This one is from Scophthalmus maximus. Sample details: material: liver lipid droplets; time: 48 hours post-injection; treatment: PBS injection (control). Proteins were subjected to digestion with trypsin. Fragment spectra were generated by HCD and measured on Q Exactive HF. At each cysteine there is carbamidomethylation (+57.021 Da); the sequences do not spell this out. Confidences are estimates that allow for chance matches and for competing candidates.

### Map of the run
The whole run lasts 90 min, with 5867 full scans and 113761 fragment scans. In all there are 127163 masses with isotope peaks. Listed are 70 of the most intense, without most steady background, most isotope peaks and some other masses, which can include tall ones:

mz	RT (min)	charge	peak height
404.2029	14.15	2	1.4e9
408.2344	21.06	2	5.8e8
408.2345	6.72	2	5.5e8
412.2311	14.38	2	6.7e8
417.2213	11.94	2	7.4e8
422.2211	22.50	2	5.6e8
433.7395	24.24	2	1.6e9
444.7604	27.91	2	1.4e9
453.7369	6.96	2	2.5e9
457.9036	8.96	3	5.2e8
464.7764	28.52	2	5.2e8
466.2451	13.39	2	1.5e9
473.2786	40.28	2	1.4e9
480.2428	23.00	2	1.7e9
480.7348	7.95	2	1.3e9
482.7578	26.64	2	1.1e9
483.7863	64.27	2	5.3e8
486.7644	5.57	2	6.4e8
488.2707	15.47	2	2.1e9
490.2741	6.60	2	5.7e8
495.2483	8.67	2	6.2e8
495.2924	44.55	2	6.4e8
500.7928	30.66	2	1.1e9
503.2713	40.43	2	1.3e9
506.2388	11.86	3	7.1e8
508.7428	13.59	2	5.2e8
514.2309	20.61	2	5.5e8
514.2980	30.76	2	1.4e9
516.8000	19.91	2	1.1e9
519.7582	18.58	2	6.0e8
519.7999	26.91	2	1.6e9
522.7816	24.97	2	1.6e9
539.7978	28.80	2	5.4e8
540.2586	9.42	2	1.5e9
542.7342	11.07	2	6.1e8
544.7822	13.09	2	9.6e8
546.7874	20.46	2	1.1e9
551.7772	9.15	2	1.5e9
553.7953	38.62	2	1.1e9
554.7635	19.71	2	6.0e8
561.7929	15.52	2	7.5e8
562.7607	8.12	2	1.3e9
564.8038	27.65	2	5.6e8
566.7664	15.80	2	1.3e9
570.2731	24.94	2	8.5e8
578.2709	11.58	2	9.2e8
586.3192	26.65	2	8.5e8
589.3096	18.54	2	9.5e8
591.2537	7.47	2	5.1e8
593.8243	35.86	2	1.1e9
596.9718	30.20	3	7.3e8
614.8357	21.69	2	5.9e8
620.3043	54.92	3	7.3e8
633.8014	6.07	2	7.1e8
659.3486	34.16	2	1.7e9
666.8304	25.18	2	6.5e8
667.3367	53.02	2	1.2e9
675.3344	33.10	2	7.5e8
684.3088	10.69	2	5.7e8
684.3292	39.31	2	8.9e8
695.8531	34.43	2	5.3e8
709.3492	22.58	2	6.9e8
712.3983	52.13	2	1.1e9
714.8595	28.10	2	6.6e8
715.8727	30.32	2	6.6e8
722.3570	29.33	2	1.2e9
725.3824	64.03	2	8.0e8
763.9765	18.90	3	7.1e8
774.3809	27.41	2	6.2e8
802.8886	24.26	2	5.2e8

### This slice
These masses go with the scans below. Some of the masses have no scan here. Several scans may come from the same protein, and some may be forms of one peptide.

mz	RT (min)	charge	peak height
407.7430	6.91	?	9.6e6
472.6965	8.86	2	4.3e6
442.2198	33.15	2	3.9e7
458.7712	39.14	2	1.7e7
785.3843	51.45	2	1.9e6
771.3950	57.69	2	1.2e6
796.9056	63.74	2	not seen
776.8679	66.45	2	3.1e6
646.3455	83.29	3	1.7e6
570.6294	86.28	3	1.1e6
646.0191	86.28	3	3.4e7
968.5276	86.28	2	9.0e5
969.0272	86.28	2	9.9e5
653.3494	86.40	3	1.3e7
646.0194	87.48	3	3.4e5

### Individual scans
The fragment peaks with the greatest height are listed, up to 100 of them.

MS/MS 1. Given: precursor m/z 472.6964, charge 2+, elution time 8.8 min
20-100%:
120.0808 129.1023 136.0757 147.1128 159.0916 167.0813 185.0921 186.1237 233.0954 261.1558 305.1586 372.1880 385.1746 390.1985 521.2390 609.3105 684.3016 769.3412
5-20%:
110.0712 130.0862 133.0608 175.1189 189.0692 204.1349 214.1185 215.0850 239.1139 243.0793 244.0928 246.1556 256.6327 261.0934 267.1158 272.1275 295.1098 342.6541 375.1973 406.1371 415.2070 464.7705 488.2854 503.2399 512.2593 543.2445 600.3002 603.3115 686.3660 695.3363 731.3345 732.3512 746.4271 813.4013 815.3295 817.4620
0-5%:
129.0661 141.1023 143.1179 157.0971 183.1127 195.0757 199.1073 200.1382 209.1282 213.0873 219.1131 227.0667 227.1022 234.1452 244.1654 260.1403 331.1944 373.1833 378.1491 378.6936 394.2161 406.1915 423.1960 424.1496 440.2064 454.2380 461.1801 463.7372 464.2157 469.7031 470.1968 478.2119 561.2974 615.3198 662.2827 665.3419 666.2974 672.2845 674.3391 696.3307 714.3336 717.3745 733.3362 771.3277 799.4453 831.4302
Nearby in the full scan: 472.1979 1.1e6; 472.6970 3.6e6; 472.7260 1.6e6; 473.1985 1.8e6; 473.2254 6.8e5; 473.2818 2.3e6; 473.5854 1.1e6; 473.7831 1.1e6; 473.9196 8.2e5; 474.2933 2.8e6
Candidate: EMYMEGGK
ID confidence: almost certain, 99%
Close rivals: none
Labelled peaks: 147.1128 (y1) | 204.1349 (y2) | 261.1558 (y3) | 390.1985 (y4) | 521.2390 (y5) | 684.3016 (y6) | 342.6541 (y6 2+) | 261.0934 (b2) | 424.1496 (b3) | 129.1023 (y1-H2O) | 130.0862 (y1-NH3) | 186.1237 (y2-H2O) | 372.1880 (y4-H2O) | 666.2974 (y6-H2O) | 243.0793 (b2-H2O) | 233.0954 (a2) | 244.0928 (EGG internal) | 136.0757 (imm(Y))
Likely interfering peptide: KACAIAALK (2+, m/z 473.28): 200.1382 (b2) | 686.3660 (b7) | 746.4271 (y7) | 799.4453 (b8) | 817.4620 (y8)

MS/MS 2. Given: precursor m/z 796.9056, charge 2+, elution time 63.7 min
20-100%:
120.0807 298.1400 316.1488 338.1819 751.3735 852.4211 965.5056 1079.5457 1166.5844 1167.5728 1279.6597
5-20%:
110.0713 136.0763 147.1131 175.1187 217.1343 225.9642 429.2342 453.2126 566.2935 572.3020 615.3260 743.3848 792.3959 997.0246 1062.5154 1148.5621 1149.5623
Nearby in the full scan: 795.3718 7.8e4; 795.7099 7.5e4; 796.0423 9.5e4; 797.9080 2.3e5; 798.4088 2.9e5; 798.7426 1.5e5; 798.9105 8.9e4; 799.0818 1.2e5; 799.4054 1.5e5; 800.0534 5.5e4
Candidate: none found

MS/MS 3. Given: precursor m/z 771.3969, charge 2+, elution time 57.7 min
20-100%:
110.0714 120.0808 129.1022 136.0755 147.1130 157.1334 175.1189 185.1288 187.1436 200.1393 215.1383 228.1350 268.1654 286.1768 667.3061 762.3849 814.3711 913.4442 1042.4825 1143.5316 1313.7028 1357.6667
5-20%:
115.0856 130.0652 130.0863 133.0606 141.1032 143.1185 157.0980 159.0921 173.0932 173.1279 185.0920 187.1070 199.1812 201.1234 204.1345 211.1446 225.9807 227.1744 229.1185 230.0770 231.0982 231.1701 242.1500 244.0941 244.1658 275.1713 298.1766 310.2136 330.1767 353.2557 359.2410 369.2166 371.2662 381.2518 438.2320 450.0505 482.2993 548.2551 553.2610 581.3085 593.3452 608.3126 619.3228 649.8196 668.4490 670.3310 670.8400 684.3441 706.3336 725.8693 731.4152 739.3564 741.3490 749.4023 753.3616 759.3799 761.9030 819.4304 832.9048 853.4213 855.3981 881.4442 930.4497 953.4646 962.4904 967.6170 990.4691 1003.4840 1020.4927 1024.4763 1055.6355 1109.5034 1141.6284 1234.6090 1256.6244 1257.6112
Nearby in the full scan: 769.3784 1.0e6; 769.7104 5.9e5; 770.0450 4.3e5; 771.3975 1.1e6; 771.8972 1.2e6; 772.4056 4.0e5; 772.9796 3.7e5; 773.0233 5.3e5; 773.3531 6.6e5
Candidate: IATLTEVFNDYAGK
ID confidence: almost certain, 99%
Close rivals: none
Labelled peaks: 147.1130 (y1) | 204.1345 (y2) | 275.1713 (y3) | 438.2320 (y4) | 553.2610 (y5) | 667.3061 (y6) | 814.3711 (y7) | 913.4442 (y8) | 1042.4825 (y9) | 1143.5316 (y10) | 1256.6244 (y11) | 1357.6667 (y12) | 185.1288 (b2) | 286.1768 (b3) | 129.1022 (y1-H2O) | 130.0863 (y1-NH3) | 187.1070 (y2-NH3) | 1024.4763 (y9-H2O) | 670.3310 (y12-H2O 2+) | 268.1654 (b3-H2O) | 381.2518 (b4-H2O) | 482.2993 (b5-H2O) | 157.1334 (a2) | 762.3849 (precursor-H2O 2+) | 173.0932 (AT internal) | 187.1436 (TL-CO internal) | 201.1234 (EV-CO internal) | 215.1383 (TL internal) | 229.1185 (EV internal) | 230.0770 (ND internal) | 231.0982 (TE internal) | 120.0808 (imm(F)) | 136.0755 (imm(Y))

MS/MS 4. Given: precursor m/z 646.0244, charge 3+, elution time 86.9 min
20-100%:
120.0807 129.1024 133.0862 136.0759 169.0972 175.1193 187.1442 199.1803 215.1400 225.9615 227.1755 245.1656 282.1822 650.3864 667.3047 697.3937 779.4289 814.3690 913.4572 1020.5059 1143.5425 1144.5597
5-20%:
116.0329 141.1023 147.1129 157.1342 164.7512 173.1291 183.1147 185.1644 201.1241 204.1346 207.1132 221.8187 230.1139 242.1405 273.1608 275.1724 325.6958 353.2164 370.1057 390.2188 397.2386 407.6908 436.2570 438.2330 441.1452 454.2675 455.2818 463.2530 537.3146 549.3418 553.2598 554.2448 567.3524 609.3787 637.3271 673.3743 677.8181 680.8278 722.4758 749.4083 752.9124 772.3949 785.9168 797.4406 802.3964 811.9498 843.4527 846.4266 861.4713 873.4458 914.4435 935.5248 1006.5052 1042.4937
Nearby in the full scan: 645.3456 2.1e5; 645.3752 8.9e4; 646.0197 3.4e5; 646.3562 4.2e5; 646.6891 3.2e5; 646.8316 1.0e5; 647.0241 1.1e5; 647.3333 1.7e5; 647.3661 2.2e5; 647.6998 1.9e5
Compared with scan 3, this peptide measures about 394.27 Da heavier. Shared peaks include that scan's y3, y4, y5, y6, y7, y8, y9 and y10.
Candidate: LLPAIATLTEVFNDYAGK
ID confidence: highly likely, 90%
Close rivals: none
Labelled peaks: 147.1129 (y1) | 204.1346 (y2) | 275.1724 (y3) | 438.2330 (y4) | 553.2598 (y5) | 667.3047 (y6) | 814.3690 (y7) | 407.6908 (y7 2+) | 913.4572 (y8) | 1042.4937 (y9) | 1143.5425 (y10) | 227.1755 (b2) | 129.1024 (y1-H2O) | 846.4266 (y16-H2O 2+) | 199.1803 (a2) | 282.1822 (LPA internal) | 353.2164 (PAIA internal) | 454.2675 (PAIAT internal) | 567.3524 (PAIATL internal) | 120.0807 (imm(F)) | 136.0759 (imm(Y))

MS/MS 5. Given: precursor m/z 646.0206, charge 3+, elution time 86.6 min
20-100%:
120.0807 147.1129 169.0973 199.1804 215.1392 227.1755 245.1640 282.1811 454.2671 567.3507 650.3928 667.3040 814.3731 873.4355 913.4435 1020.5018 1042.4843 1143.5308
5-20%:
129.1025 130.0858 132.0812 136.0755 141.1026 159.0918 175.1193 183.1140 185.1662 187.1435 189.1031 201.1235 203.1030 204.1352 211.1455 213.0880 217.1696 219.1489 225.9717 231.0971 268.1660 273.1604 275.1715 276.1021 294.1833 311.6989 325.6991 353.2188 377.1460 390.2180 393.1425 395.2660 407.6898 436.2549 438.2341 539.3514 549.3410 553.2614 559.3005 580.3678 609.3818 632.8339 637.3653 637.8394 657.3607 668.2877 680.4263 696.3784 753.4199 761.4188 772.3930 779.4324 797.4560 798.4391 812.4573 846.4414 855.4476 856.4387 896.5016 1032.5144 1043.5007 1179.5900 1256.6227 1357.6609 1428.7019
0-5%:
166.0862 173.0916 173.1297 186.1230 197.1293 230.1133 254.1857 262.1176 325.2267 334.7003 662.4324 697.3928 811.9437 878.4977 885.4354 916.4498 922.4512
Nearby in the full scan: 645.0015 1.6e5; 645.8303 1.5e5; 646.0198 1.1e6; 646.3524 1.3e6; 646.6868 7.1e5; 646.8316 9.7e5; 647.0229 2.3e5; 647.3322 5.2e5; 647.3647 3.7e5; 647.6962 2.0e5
The same precursor as scan 4 and at about the same time. The peaks in common include scan 4's y4, y5, y6, y7, y7 2+, y8, y9 and y10.
Candidate: LLPAIATLTEVFNDYAGK
ID confidence: almost certain, 99%
Close rivals: none
Labelled peaks: 147.1129 (y1) | 204.1352 (y2) | 275.1715 (y3) | 438.2341 (y4) | 553.2614 (y5) | 667.3040 (y6) | 814.3731 (y7) | 407.6898 (y7 2+) | 913.4435 (y8) | 1042.4843 (y9) | 1143.5308 (y10) | 1256.6227 (y11) | 1357.6609 (y12) | 1428.7019 (y13) | 855.4476 (y16 2+) | 227.1755 (b2) | 395.2660 (b4) | 129.1025 (y1-H2O) | 130.0858 (y1-NH3) | 186.1230 (y2-H2O) | 846.4414 (y16-H2O 2+) | 199.1804 (a2) | 141.1026 (PA-CO internal) | 169.0973 (PA internal) | 173.0916 (AT internal) | 187.1435 (TL-CO internal) | 197.1293 (TL-H2O internal) | 203.1030 (TE-CO internal) | 211.1455 (LP internal) | 213.0880 (TE-H2O internal) | 215.1392 (TL internal) | 231.0971 (TE internal) | 262.1176 (FN internal) | 282.1811 (LPA internal) | 353.2188 (PAIA internal) | 377.1460 (FND internal) | 393.1425 (NDY internal) | 454.2671 (PAIAT internal) | 567.3507 (PAIATL internal) | 120.0807 (imm(F)) | 136.0755 (imm(Y))

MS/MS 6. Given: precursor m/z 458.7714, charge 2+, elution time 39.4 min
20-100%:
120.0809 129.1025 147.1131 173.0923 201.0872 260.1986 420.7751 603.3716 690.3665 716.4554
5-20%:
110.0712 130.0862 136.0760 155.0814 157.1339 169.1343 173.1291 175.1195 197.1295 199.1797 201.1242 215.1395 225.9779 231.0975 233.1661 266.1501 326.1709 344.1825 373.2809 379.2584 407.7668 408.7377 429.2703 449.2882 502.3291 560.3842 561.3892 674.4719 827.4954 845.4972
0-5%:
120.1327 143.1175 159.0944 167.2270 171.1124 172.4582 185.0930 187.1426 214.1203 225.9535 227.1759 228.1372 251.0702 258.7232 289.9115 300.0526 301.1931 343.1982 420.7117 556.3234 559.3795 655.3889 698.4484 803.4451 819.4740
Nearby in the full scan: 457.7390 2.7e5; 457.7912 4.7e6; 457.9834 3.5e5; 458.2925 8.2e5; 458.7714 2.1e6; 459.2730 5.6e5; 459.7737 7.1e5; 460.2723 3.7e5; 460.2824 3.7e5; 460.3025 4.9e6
Candidate: AELTELLK
ID confidence: almost certain, 99%
Close rivals: none
Labelled peaks: 147.1131 (y1) | 260.1986 (y2) | 373.2809 (y3) | 502.3291 (y4) | 603.3716 (y5) | 716.4554 (y6) | 845.4972 (y7) | 201.0872 (b2) | 129.1025 (y1-H2O) | 130.0862 (y1-NH3) | 698.4484 (y6-H2O) | 827.4954 (y7-H2O) | 173.0923 (a2) | 187.1426 (LT-CO internal) | 197.1295 (LT-H2O internal) | 199.1797 (LL-CO internal) | 215.1395 (LT internal) | 227.1759 (LL internal) | 231.0975 (TE internal) | 326.1709 (ELT-H2O internal) | 344.1825 (ELT internal)

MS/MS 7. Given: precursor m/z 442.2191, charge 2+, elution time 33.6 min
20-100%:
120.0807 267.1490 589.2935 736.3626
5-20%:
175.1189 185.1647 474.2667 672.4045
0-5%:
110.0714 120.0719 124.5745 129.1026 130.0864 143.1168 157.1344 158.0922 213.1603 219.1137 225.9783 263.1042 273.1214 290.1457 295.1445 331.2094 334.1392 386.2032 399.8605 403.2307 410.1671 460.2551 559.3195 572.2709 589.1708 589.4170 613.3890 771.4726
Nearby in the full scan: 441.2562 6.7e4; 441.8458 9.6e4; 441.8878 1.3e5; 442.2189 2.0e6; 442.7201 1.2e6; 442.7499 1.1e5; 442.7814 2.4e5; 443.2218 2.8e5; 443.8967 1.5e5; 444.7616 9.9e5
Candidate: FFDALDR
ID confidence: almost certain, 98%
Close rivals: none
Labelled peaks: 175.1189 (y1) | 290.1457 (y2) | 403.2307 (y3) | 474.2667 (y4) | 589.2935 (y5) | 736.3626 (y6) | 295.1445 (b2) | 410.1671 (b3) | 158.0922 (y1-NH3) | 273.1214 (y2-NH3) | 386.2032 (y3-NH3) | 572.2709 (y5-NH3) | 267.1490 (a2) | 263.1042 (FD internal) | 334.1392 (FDA internal) | 120.0807 (imm(F))

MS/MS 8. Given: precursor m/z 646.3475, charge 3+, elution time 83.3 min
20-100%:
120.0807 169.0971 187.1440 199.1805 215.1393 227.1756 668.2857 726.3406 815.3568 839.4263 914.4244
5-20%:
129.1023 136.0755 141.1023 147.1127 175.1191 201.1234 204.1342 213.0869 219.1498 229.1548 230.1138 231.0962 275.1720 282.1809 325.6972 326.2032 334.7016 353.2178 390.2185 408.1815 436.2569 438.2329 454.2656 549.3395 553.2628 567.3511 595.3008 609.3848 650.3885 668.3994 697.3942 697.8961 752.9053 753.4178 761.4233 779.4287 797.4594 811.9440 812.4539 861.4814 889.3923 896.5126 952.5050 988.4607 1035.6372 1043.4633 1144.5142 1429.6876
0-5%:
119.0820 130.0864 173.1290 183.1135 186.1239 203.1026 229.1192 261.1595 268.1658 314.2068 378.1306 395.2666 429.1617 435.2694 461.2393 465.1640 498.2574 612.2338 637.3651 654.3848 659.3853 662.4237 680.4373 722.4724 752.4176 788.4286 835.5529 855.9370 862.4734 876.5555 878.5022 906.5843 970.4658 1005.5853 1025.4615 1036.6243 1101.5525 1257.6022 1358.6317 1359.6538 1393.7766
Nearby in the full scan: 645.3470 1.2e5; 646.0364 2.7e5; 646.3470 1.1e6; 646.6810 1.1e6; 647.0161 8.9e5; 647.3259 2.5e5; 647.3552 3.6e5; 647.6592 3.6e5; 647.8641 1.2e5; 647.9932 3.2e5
Relative to scan 4, this peptide measures about 0.97 Da heavier. Shared peaks include scan 4's b2, y1, y2, y3, y4 and y5. Shifted by that mass, divided by the ion's charge: scan 4's y6 to 668.2857, y7 to 815.3568, y7 2+ to 408.1815, y8 to 914.4244, y9 to 1043.4633.
Candidate: LLPAIATLTEVFN(deam)DYAGK
ID confidence: almost certain, 99%
Close rivals: none
Labelled peaks: 147.1127 (y1) | 204.1342 (y2) | 275.1720 (y3) | 438.2329 (y4) | 553.2628 (y5) | 668.2857 (y6) | 815.3568 (y7) | 408.1815 (y7 2+) | 914.4244 (y8) | 1043.4633 (y9) | 1144.5142 (y10) | 1257.6022 (y11) | 1358.6317 (y12) | 1429.6876 (y13) | 855.9370 (y16 2+) | 227.1756 (b2) | 395.2666 (b4) | 680.4373 (b7) | 129.1023 (y1-H2O) | 130.0864 (y1-NH3) | 186.1239 (y2-H2O) | 1025.4615 (y9-H2O) | 662.4237 (b7-H2O) | 876.5555 (b9-H2O) | 1005.5853 (b10-H2O) | 199.1805 (a2) | 141.1023 (PA-CO internal) | 169.0971 (PA internal) | 187.1440 (TL-CO internal) | 201.1234 (EV-CO internal) | 203.1026 (TE-CO internal) | 213.0869 (TE-H2O internal) | 215.1393 (TL internal) | 229.1192 (EV internal) | 231.0962 (TE internal) | 282.1809 (LPA internal) | 353.2178 (PAIA internal) | 378.1306 (FN(deam)D internal) | 454.2656 (PAIAT internal) | 465.1640 (N(deam)DYA internal) | 567.3511 (PAIATL internal) | 120.0807 (imm(F)) | 136.0755 (imm(Y))

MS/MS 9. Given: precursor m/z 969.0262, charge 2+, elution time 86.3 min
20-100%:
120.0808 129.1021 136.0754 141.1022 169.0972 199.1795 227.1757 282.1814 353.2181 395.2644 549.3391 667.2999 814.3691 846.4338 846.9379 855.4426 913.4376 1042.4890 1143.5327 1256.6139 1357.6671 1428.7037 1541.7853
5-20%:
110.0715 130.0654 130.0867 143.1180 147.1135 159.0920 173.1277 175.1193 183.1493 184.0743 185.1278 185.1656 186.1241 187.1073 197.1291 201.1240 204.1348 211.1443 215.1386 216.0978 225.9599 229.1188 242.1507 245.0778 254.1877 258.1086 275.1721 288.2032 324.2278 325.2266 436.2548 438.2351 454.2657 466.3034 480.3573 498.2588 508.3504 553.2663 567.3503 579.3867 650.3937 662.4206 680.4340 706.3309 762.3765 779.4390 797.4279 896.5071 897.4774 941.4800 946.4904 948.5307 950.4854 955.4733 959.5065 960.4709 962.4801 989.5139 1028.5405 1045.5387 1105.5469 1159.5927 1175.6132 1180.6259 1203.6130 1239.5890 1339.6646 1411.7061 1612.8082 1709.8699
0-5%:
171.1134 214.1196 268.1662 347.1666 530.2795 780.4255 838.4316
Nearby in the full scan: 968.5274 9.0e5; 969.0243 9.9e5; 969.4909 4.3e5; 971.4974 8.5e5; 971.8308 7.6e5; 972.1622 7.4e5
Candidate: LLPAIATLTEVFNDYAGK via the M+1 peak
ID confidence: almost certain, 99%
Close rivals: none
Labelled peaks: 147.1135 (y1) | 204.1348 (y2) | 275.1721 (y3) | 438.2351 (y4) | 553.2663 (y5) | 667.2999 (y6) | 814.3691 (y7) | 913.4376 (y8) | 1042.4890 (y9) | 1143.5327 (y10) | 1256.6139 (y11) | 1357.6671 (y12) | 1428.7037 (y13) | 1541.7853 (y14) | 1612.8082 (y15) | 1709.8699 (y16) | 855.4426 (y16 2+) | 227.1757 (b2) | 324.2278 (b3) | 395.2644 (b4) | 508.3504 (b5) | 579.3867 (b6) | 680.4340 (b7) | 129.1021 (y1-H2O) | 130.0867 (y1-NH3) | 186.1241 (y2-H2O) | 187.1073 (y2-NH3) | 1239.5890 (y11-NH3) | 1339.6646 (y12-H2O) | 846.4338 (y16-H2O 2+) | 846.9379 (y16-NH3 2+) | 662.4206 (b7-H2O) | 199.1795 (a2) | 480.3573 (a5) | 141.1022 (PA-CO internal) | 169.0972 (PA internal) | 183.1493 (LP-CO internal) | 185.1278 (AI internal) | 197.1291 (TL-H2O internal) | 201.1240 (EV-CO internal) | 211.1443 (LP internal) | 215.1386 (TL internal) | 229.1188 (EV internal) | 282.1814 (LPA internal) | 353.2181 (PAIA internal) | 454.2657 (PAIAT internal) | 567.3503 (PAIATL internal) | 120.0808 (imm(F)) | 136.0754 (imm(Y))

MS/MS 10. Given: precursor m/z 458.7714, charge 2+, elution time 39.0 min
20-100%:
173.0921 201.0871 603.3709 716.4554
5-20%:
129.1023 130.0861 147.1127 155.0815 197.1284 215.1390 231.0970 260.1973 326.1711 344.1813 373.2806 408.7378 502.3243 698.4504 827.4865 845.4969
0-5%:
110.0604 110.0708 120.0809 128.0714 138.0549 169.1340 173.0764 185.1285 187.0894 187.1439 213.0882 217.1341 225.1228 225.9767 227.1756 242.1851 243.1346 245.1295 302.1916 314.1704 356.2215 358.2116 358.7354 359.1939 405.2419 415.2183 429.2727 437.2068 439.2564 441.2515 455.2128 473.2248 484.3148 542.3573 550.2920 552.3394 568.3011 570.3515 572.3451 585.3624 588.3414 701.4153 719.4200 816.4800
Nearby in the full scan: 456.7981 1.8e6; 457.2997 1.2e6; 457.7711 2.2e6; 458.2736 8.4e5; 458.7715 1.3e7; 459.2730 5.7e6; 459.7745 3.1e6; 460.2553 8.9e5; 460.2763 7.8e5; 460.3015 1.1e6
Same precursor as scan 6 and at about the same time. Recurring here: that scan's b2, y1, y2, y3, y4, y5, y6 and y7.
Candidate: AELTELLK
ID confidence: almost certain, 99%
Close rivals: none
Labelled peaks: 147.1127 (y1) | 260.1973 (y2) | 373.2806 (y3) | 502.3243 (y4) | 603.3709 (y5) | 302.1916 (y5 2+) | 716.4554 (y6) | 358.7354 (y6 2+) | 845.4969 (y7) | 201.0871 (b2) | 314.1704 (b3) | 415.2183 (b4) | 129.1023 (y1-H2O) | 130.0861 (y1-NH3) | 242.1851 (y2-H2O) | 484.3148 (y4-H2O) | 585.3624 (y5-H2O) | 698.4504 (y6-H2O) | 827.4865 (y7-H2O) | 173.0921 (a2) | 187.1439 (LT-CO internal) | 197.1284 (LT-H2O internal) | 213.0882 (TE-H2O internal) | 215.1390 (LT internal) | 225.1228 (EL-H2O internal) | 227.1756 (LL internal) | 231.0970 (TE internal) | 243.1346 (EL internal) | 326.1711 (ELT-H2O internal) | 344.1813 (ELT internal) | 473.2248 (ELTE internal)

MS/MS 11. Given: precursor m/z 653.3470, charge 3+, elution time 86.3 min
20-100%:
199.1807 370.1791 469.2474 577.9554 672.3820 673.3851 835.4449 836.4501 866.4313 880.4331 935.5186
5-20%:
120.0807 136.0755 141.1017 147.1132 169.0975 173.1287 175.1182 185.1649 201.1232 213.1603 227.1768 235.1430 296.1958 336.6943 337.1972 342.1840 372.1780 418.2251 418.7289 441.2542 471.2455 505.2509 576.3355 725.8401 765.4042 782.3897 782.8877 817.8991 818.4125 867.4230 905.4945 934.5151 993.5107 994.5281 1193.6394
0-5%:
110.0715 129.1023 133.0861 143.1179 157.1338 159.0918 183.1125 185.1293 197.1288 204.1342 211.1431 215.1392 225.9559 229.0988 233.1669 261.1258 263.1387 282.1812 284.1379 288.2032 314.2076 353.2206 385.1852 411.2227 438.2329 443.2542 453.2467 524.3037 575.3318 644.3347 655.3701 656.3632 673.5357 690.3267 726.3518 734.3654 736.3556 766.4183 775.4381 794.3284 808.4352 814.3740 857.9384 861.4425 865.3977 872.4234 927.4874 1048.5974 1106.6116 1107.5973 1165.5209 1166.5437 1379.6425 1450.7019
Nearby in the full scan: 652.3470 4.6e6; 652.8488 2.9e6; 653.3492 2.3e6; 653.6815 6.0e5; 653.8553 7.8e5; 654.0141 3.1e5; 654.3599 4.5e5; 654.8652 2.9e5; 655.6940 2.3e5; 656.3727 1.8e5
Candidate: LLPAIATLTEVFNDYAGK plus a sodium ion in place of a proton (+21.982 Da), site not determined
ID confidence: about even, 40%
Close rivals: none
Labelled peaks: 147.1132 (y1) | 204.1342 (y2) | 438.2329 (y4) | 814.3740 (y7) | 1165.5209 (y10) | 1379.6425 (y12) | 690.3267 (y12 2+) | 1450.7019 (y13) | 725.8401 (y13 2+) | 782.3897 (y14 2+) | 817.8991 (y15 2+) | 866.4313 (y16 2+) | 577.9554 (y16 3+) | 227.1768 (b2) | 129.1023 (y1-H2O) | 199.1807 (a2) | 120.0807 (imm(F)) | 136.0755 (imm(Y)) | 782.8877 (y14 2+ isotope)

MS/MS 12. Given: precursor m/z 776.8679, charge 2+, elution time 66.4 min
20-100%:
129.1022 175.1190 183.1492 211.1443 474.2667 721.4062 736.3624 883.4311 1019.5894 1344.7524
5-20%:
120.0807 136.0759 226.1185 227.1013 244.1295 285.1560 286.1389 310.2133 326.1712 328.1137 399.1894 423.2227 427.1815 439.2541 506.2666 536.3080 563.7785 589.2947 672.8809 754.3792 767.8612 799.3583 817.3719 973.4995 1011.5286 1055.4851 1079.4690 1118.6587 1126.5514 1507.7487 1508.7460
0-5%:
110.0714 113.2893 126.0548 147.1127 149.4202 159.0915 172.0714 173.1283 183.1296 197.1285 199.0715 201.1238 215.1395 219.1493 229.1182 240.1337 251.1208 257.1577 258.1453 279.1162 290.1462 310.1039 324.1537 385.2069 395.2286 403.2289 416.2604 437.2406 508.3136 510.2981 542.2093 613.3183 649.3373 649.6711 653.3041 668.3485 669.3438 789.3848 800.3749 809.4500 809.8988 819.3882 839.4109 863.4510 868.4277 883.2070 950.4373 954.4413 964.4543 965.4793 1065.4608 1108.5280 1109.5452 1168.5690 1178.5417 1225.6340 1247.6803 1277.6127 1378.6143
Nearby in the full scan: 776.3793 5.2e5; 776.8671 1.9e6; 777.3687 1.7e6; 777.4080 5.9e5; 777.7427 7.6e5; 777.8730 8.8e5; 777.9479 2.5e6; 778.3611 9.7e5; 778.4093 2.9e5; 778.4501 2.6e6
Compared with scan 7, this peptide measures about 669.30 Da heavier. The peaks in common include that scan's y1, y2, y3, y4, y5 and y6. Shifted by that mass: scan 7's b3 to 1079.4690 (b9 here).
Candidate: (pyro)-QSEVDKFFDALDR
ID confidence: almost certain, 99%
Close rivals: none
Labelled peaks: 175.1190 (y1) | 290.1462 (y2) | 403.2289 (y3) | 474.2667 (y4) | 589.2947 (y5) | 736.3624 (y6) | 883.4311 (y7) | 1011.5286 (y8) | 506.2666 (y8 2+) | 1126.5514 (y9) | 563.7785 (y9 2+) | 613.3183 (y10 2+) | 199.0715 (b2) | 328.1137 (b3) | 427.1815 (b4) | 542.2093 (b5) | 817.3719 (b7) | 1079.4690 (b9) | 1378.6143 (b12) | 310.1039 (b3-H2O) | 799.3583 (b7-H2O) | 399.1894 (a4) | 767.8612 (precursor-H2O 2+) | 120.0807 (imm(F))

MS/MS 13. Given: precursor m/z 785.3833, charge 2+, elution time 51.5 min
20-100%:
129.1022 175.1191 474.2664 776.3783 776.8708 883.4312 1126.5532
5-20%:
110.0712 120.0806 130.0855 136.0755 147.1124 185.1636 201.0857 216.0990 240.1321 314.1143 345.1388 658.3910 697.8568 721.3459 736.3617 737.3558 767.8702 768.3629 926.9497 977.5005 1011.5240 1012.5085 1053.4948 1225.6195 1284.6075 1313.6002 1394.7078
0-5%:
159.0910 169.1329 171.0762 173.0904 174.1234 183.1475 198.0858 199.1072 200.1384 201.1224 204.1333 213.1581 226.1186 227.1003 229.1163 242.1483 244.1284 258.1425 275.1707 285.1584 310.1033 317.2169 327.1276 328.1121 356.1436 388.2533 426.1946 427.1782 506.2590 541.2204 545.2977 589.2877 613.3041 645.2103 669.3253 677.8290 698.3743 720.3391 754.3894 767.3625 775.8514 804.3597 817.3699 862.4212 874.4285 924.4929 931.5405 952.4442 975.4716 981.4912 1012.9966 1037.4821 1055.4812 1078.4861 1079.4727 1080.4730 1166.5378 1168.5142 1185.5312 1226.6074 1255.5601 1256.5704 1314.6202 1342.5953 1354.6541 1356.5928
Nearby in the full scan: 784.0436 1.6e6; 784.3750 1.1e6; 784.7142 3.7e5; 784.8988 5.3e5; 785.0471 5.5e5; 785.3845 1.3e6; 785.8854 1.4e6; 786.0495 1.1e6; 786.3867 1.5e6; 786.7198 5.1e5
Compared with scan 12, the neutral mass is about 17.03 Da heavier. Shared peaks include that scan's y4, y5, y6, y7, y8, y8 2+, y9 and y10 2+. Moved by the same mass: that scan's b2 to 216.0990, b3 to 345.1388.
Candidate: QSEVDKFFDALDR
ID confidence: almost certain, 99%
Close rivals: none
Labelled peaks: 175.1191 (y1) | 474.2664 (y4) | 589.2877 (y5) | 736.3617 (y6) | 883.4312 (y7) | 1011.5240 (y8) | 506.2590 (y8 2+) | 1126.5532 (y9) | 1225.6195 (y10) | 613.3041 (y10 2+) | 1354.6541 (y11) | 677.8290 (y11 2+) | 721.3459 (y12 2+) | 216.0990 (b2) | 345.1388 (b3) | 198.0858 (b2-H2O) | 327.1276 (b3-H2O) | 328.1121 (b3-NH3) | 426.1946 (b4-H2O) | 427.1782 (b4-NH3) | 541.2204 (b5-H2O) | 669.3253 (b6-H2O) | 817.3699 (b7-NH3) | 1078.4861 (b9-H2O) | 1079.4727 (b9-NH3) | 776.3783 (precursor-H2O 2+) | 776.8708 (precursor-NH3 2+) | 201.1224 (EV-CO internal) | 229.1163 (EV internal) | 244.1284 (DK internal) | 120.0806 (imm(F)) | 1080.4730 (b9-NH3 isotope)

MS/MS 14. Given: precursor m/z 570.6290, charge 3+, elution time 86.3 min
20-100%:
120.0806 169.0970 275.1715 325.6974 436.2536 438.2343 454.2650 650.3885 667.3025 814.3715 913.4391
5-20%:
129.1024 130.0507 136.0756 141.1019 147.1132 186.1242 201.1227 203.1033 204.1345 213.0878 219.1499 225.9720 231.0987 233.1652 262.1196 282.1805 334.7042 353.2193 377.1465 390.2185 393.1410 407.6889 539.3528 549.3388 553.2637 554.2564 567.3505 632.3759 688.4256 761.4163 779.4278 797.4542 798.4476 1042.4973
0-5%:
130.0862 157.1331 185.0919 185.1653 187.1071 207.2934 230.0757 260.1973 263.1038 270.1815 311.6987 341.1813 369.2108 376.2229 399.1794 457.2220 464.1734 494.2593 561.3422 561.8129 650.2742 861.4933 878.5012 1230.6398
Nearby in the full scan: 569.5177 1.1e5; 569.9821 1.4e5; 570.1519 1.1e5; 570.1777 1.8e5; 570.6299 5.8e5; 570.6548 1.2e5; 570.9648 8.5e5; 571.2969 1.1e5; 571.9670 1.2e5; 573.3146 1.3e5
Against scan 3, the neutral mass is about 168.09 Da heavier. Recurring here: scan 3's y2, y3, y4, y5, y6, y7, y8 and y9. Moved by the same mass: that scan's b2 to 353.2193 (b4 here), b3 to 454.2650 (b5 here).
Candidate: PAIATLTEVFNDYAGK
ID confidence: almost certain, 99%
Close rivals: none
Labelled peaks: 147.1132 (y1) | 204.1345 (y2) | 275.1715 (y3) | 438.2343 (y4) | 553.2637 (y5) | 667.3025 (y6) | 814.3715 (y7) | 407.6889 (y7 2+) | 913.4391 (y8) | 457.2220 (y8 2+) | 1042.4973 (y9) | 169.0970 (b2) | 282.1805 (b3) | 353.2193 (b4) | 454.2650 (b5) | 567.3505 (b6) | 129.1024 (y1-H2O) | 130.0862 (y1-NH3) | 186.1242 (y2-H2O) | 187.1071 (y2-NH3) | 650.2742 (y6-NH3) | 399.1794 (y7-NH3 2+) | 436.2536 (b5-H2O) | 549.3388 (b6-H2O) | 650.3885 (b7-H2O) | 779.4278 (b8-H2O) | 878.5012 (b9-H2O) | 141.1019 (a2) | 539.3528 (a6) | 203.1033 (TE-CO internal) | 213.0878 (TE-H2O internal) | 230.0757 (ND internal) | 231.0987 (TE internal) | 262.1196 (FN internal) | 377.1465 (FND internal) | 393.1410 (NDY internal) | 464.1734 (NDYA internal) | 120.0806 (imm(F)) | 136.0756 (imm(Y))

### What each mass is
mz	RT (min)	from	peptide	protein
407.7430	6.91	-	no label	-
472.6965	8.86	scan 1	EMYMEGGK	Putative ictacalcin-like (A0A2U9AYB3)
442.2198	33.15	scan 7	FFDALDR	Putative ictacalcin-like (A0A2U9AYB3)
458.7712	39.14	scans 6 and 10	AELTELLK	Putative ictacalcin-like (A0A2U9AYB3)
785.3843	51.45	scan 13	QSEVDKFFDALDR	Putative ictacalcin-like (A0A2U9AYB3)
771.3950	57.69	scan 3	IATLTEVFNDYAGK	Putative ictacalcin-like (A0A2U9AYB3)
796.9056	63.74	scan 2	no label	-
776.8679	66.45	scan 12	(pyro)-QSEVDKFFDALDR	Putative ictacalcin-like (A0A2U9AYB3)
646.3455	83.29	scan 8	LLPAIATLTEVFN(deam)DYAGK	Putative ictacalcin-like (A0A2U9AYB3)
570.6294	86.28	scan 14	PAIATLTEVFNDYAGK	Putative ictacalcin-like (A0A2U9AYB3)
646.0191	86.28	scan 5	LLPAIATLTEVFNDYAGK	Putative ictacalcin-like (A0A2U9AYB3)
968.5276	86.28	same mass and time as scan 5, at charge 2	LLPAIATLTEVFNDYAGK	Putative ictacalcin-like (A0A2U9AYB3)
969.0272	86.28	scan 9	LLPAIATLTEVFNDYAGK via the M+1 peak	Putative ictacalcin-like (A0A2U9AYB3)
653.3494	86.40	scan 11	LLPAIATLTEVFNDYAGK plus a sodium ion in place of a proton (+21.982 Da), site not determined (only a guess)	Putative ictacalcin-like (A0A2U9AYB3), if the peptide is right
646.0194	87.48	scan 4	LLPAIATLTEVFNDYAGK	Putative ictacalcin-like (A0A2U9AYB3)

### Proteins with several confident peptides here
- Scans 1, 3, 4, 5, 6, 7, 8, 9, 10, 12, 13 and 14: 7 peptides of Putative ictacalcin-like (SMAX5B_012071, A0A2U9AYB3). These scans cover residues 15-32, 42-49 and 51-71 of its 96 residues. Scan 11 may belong here too.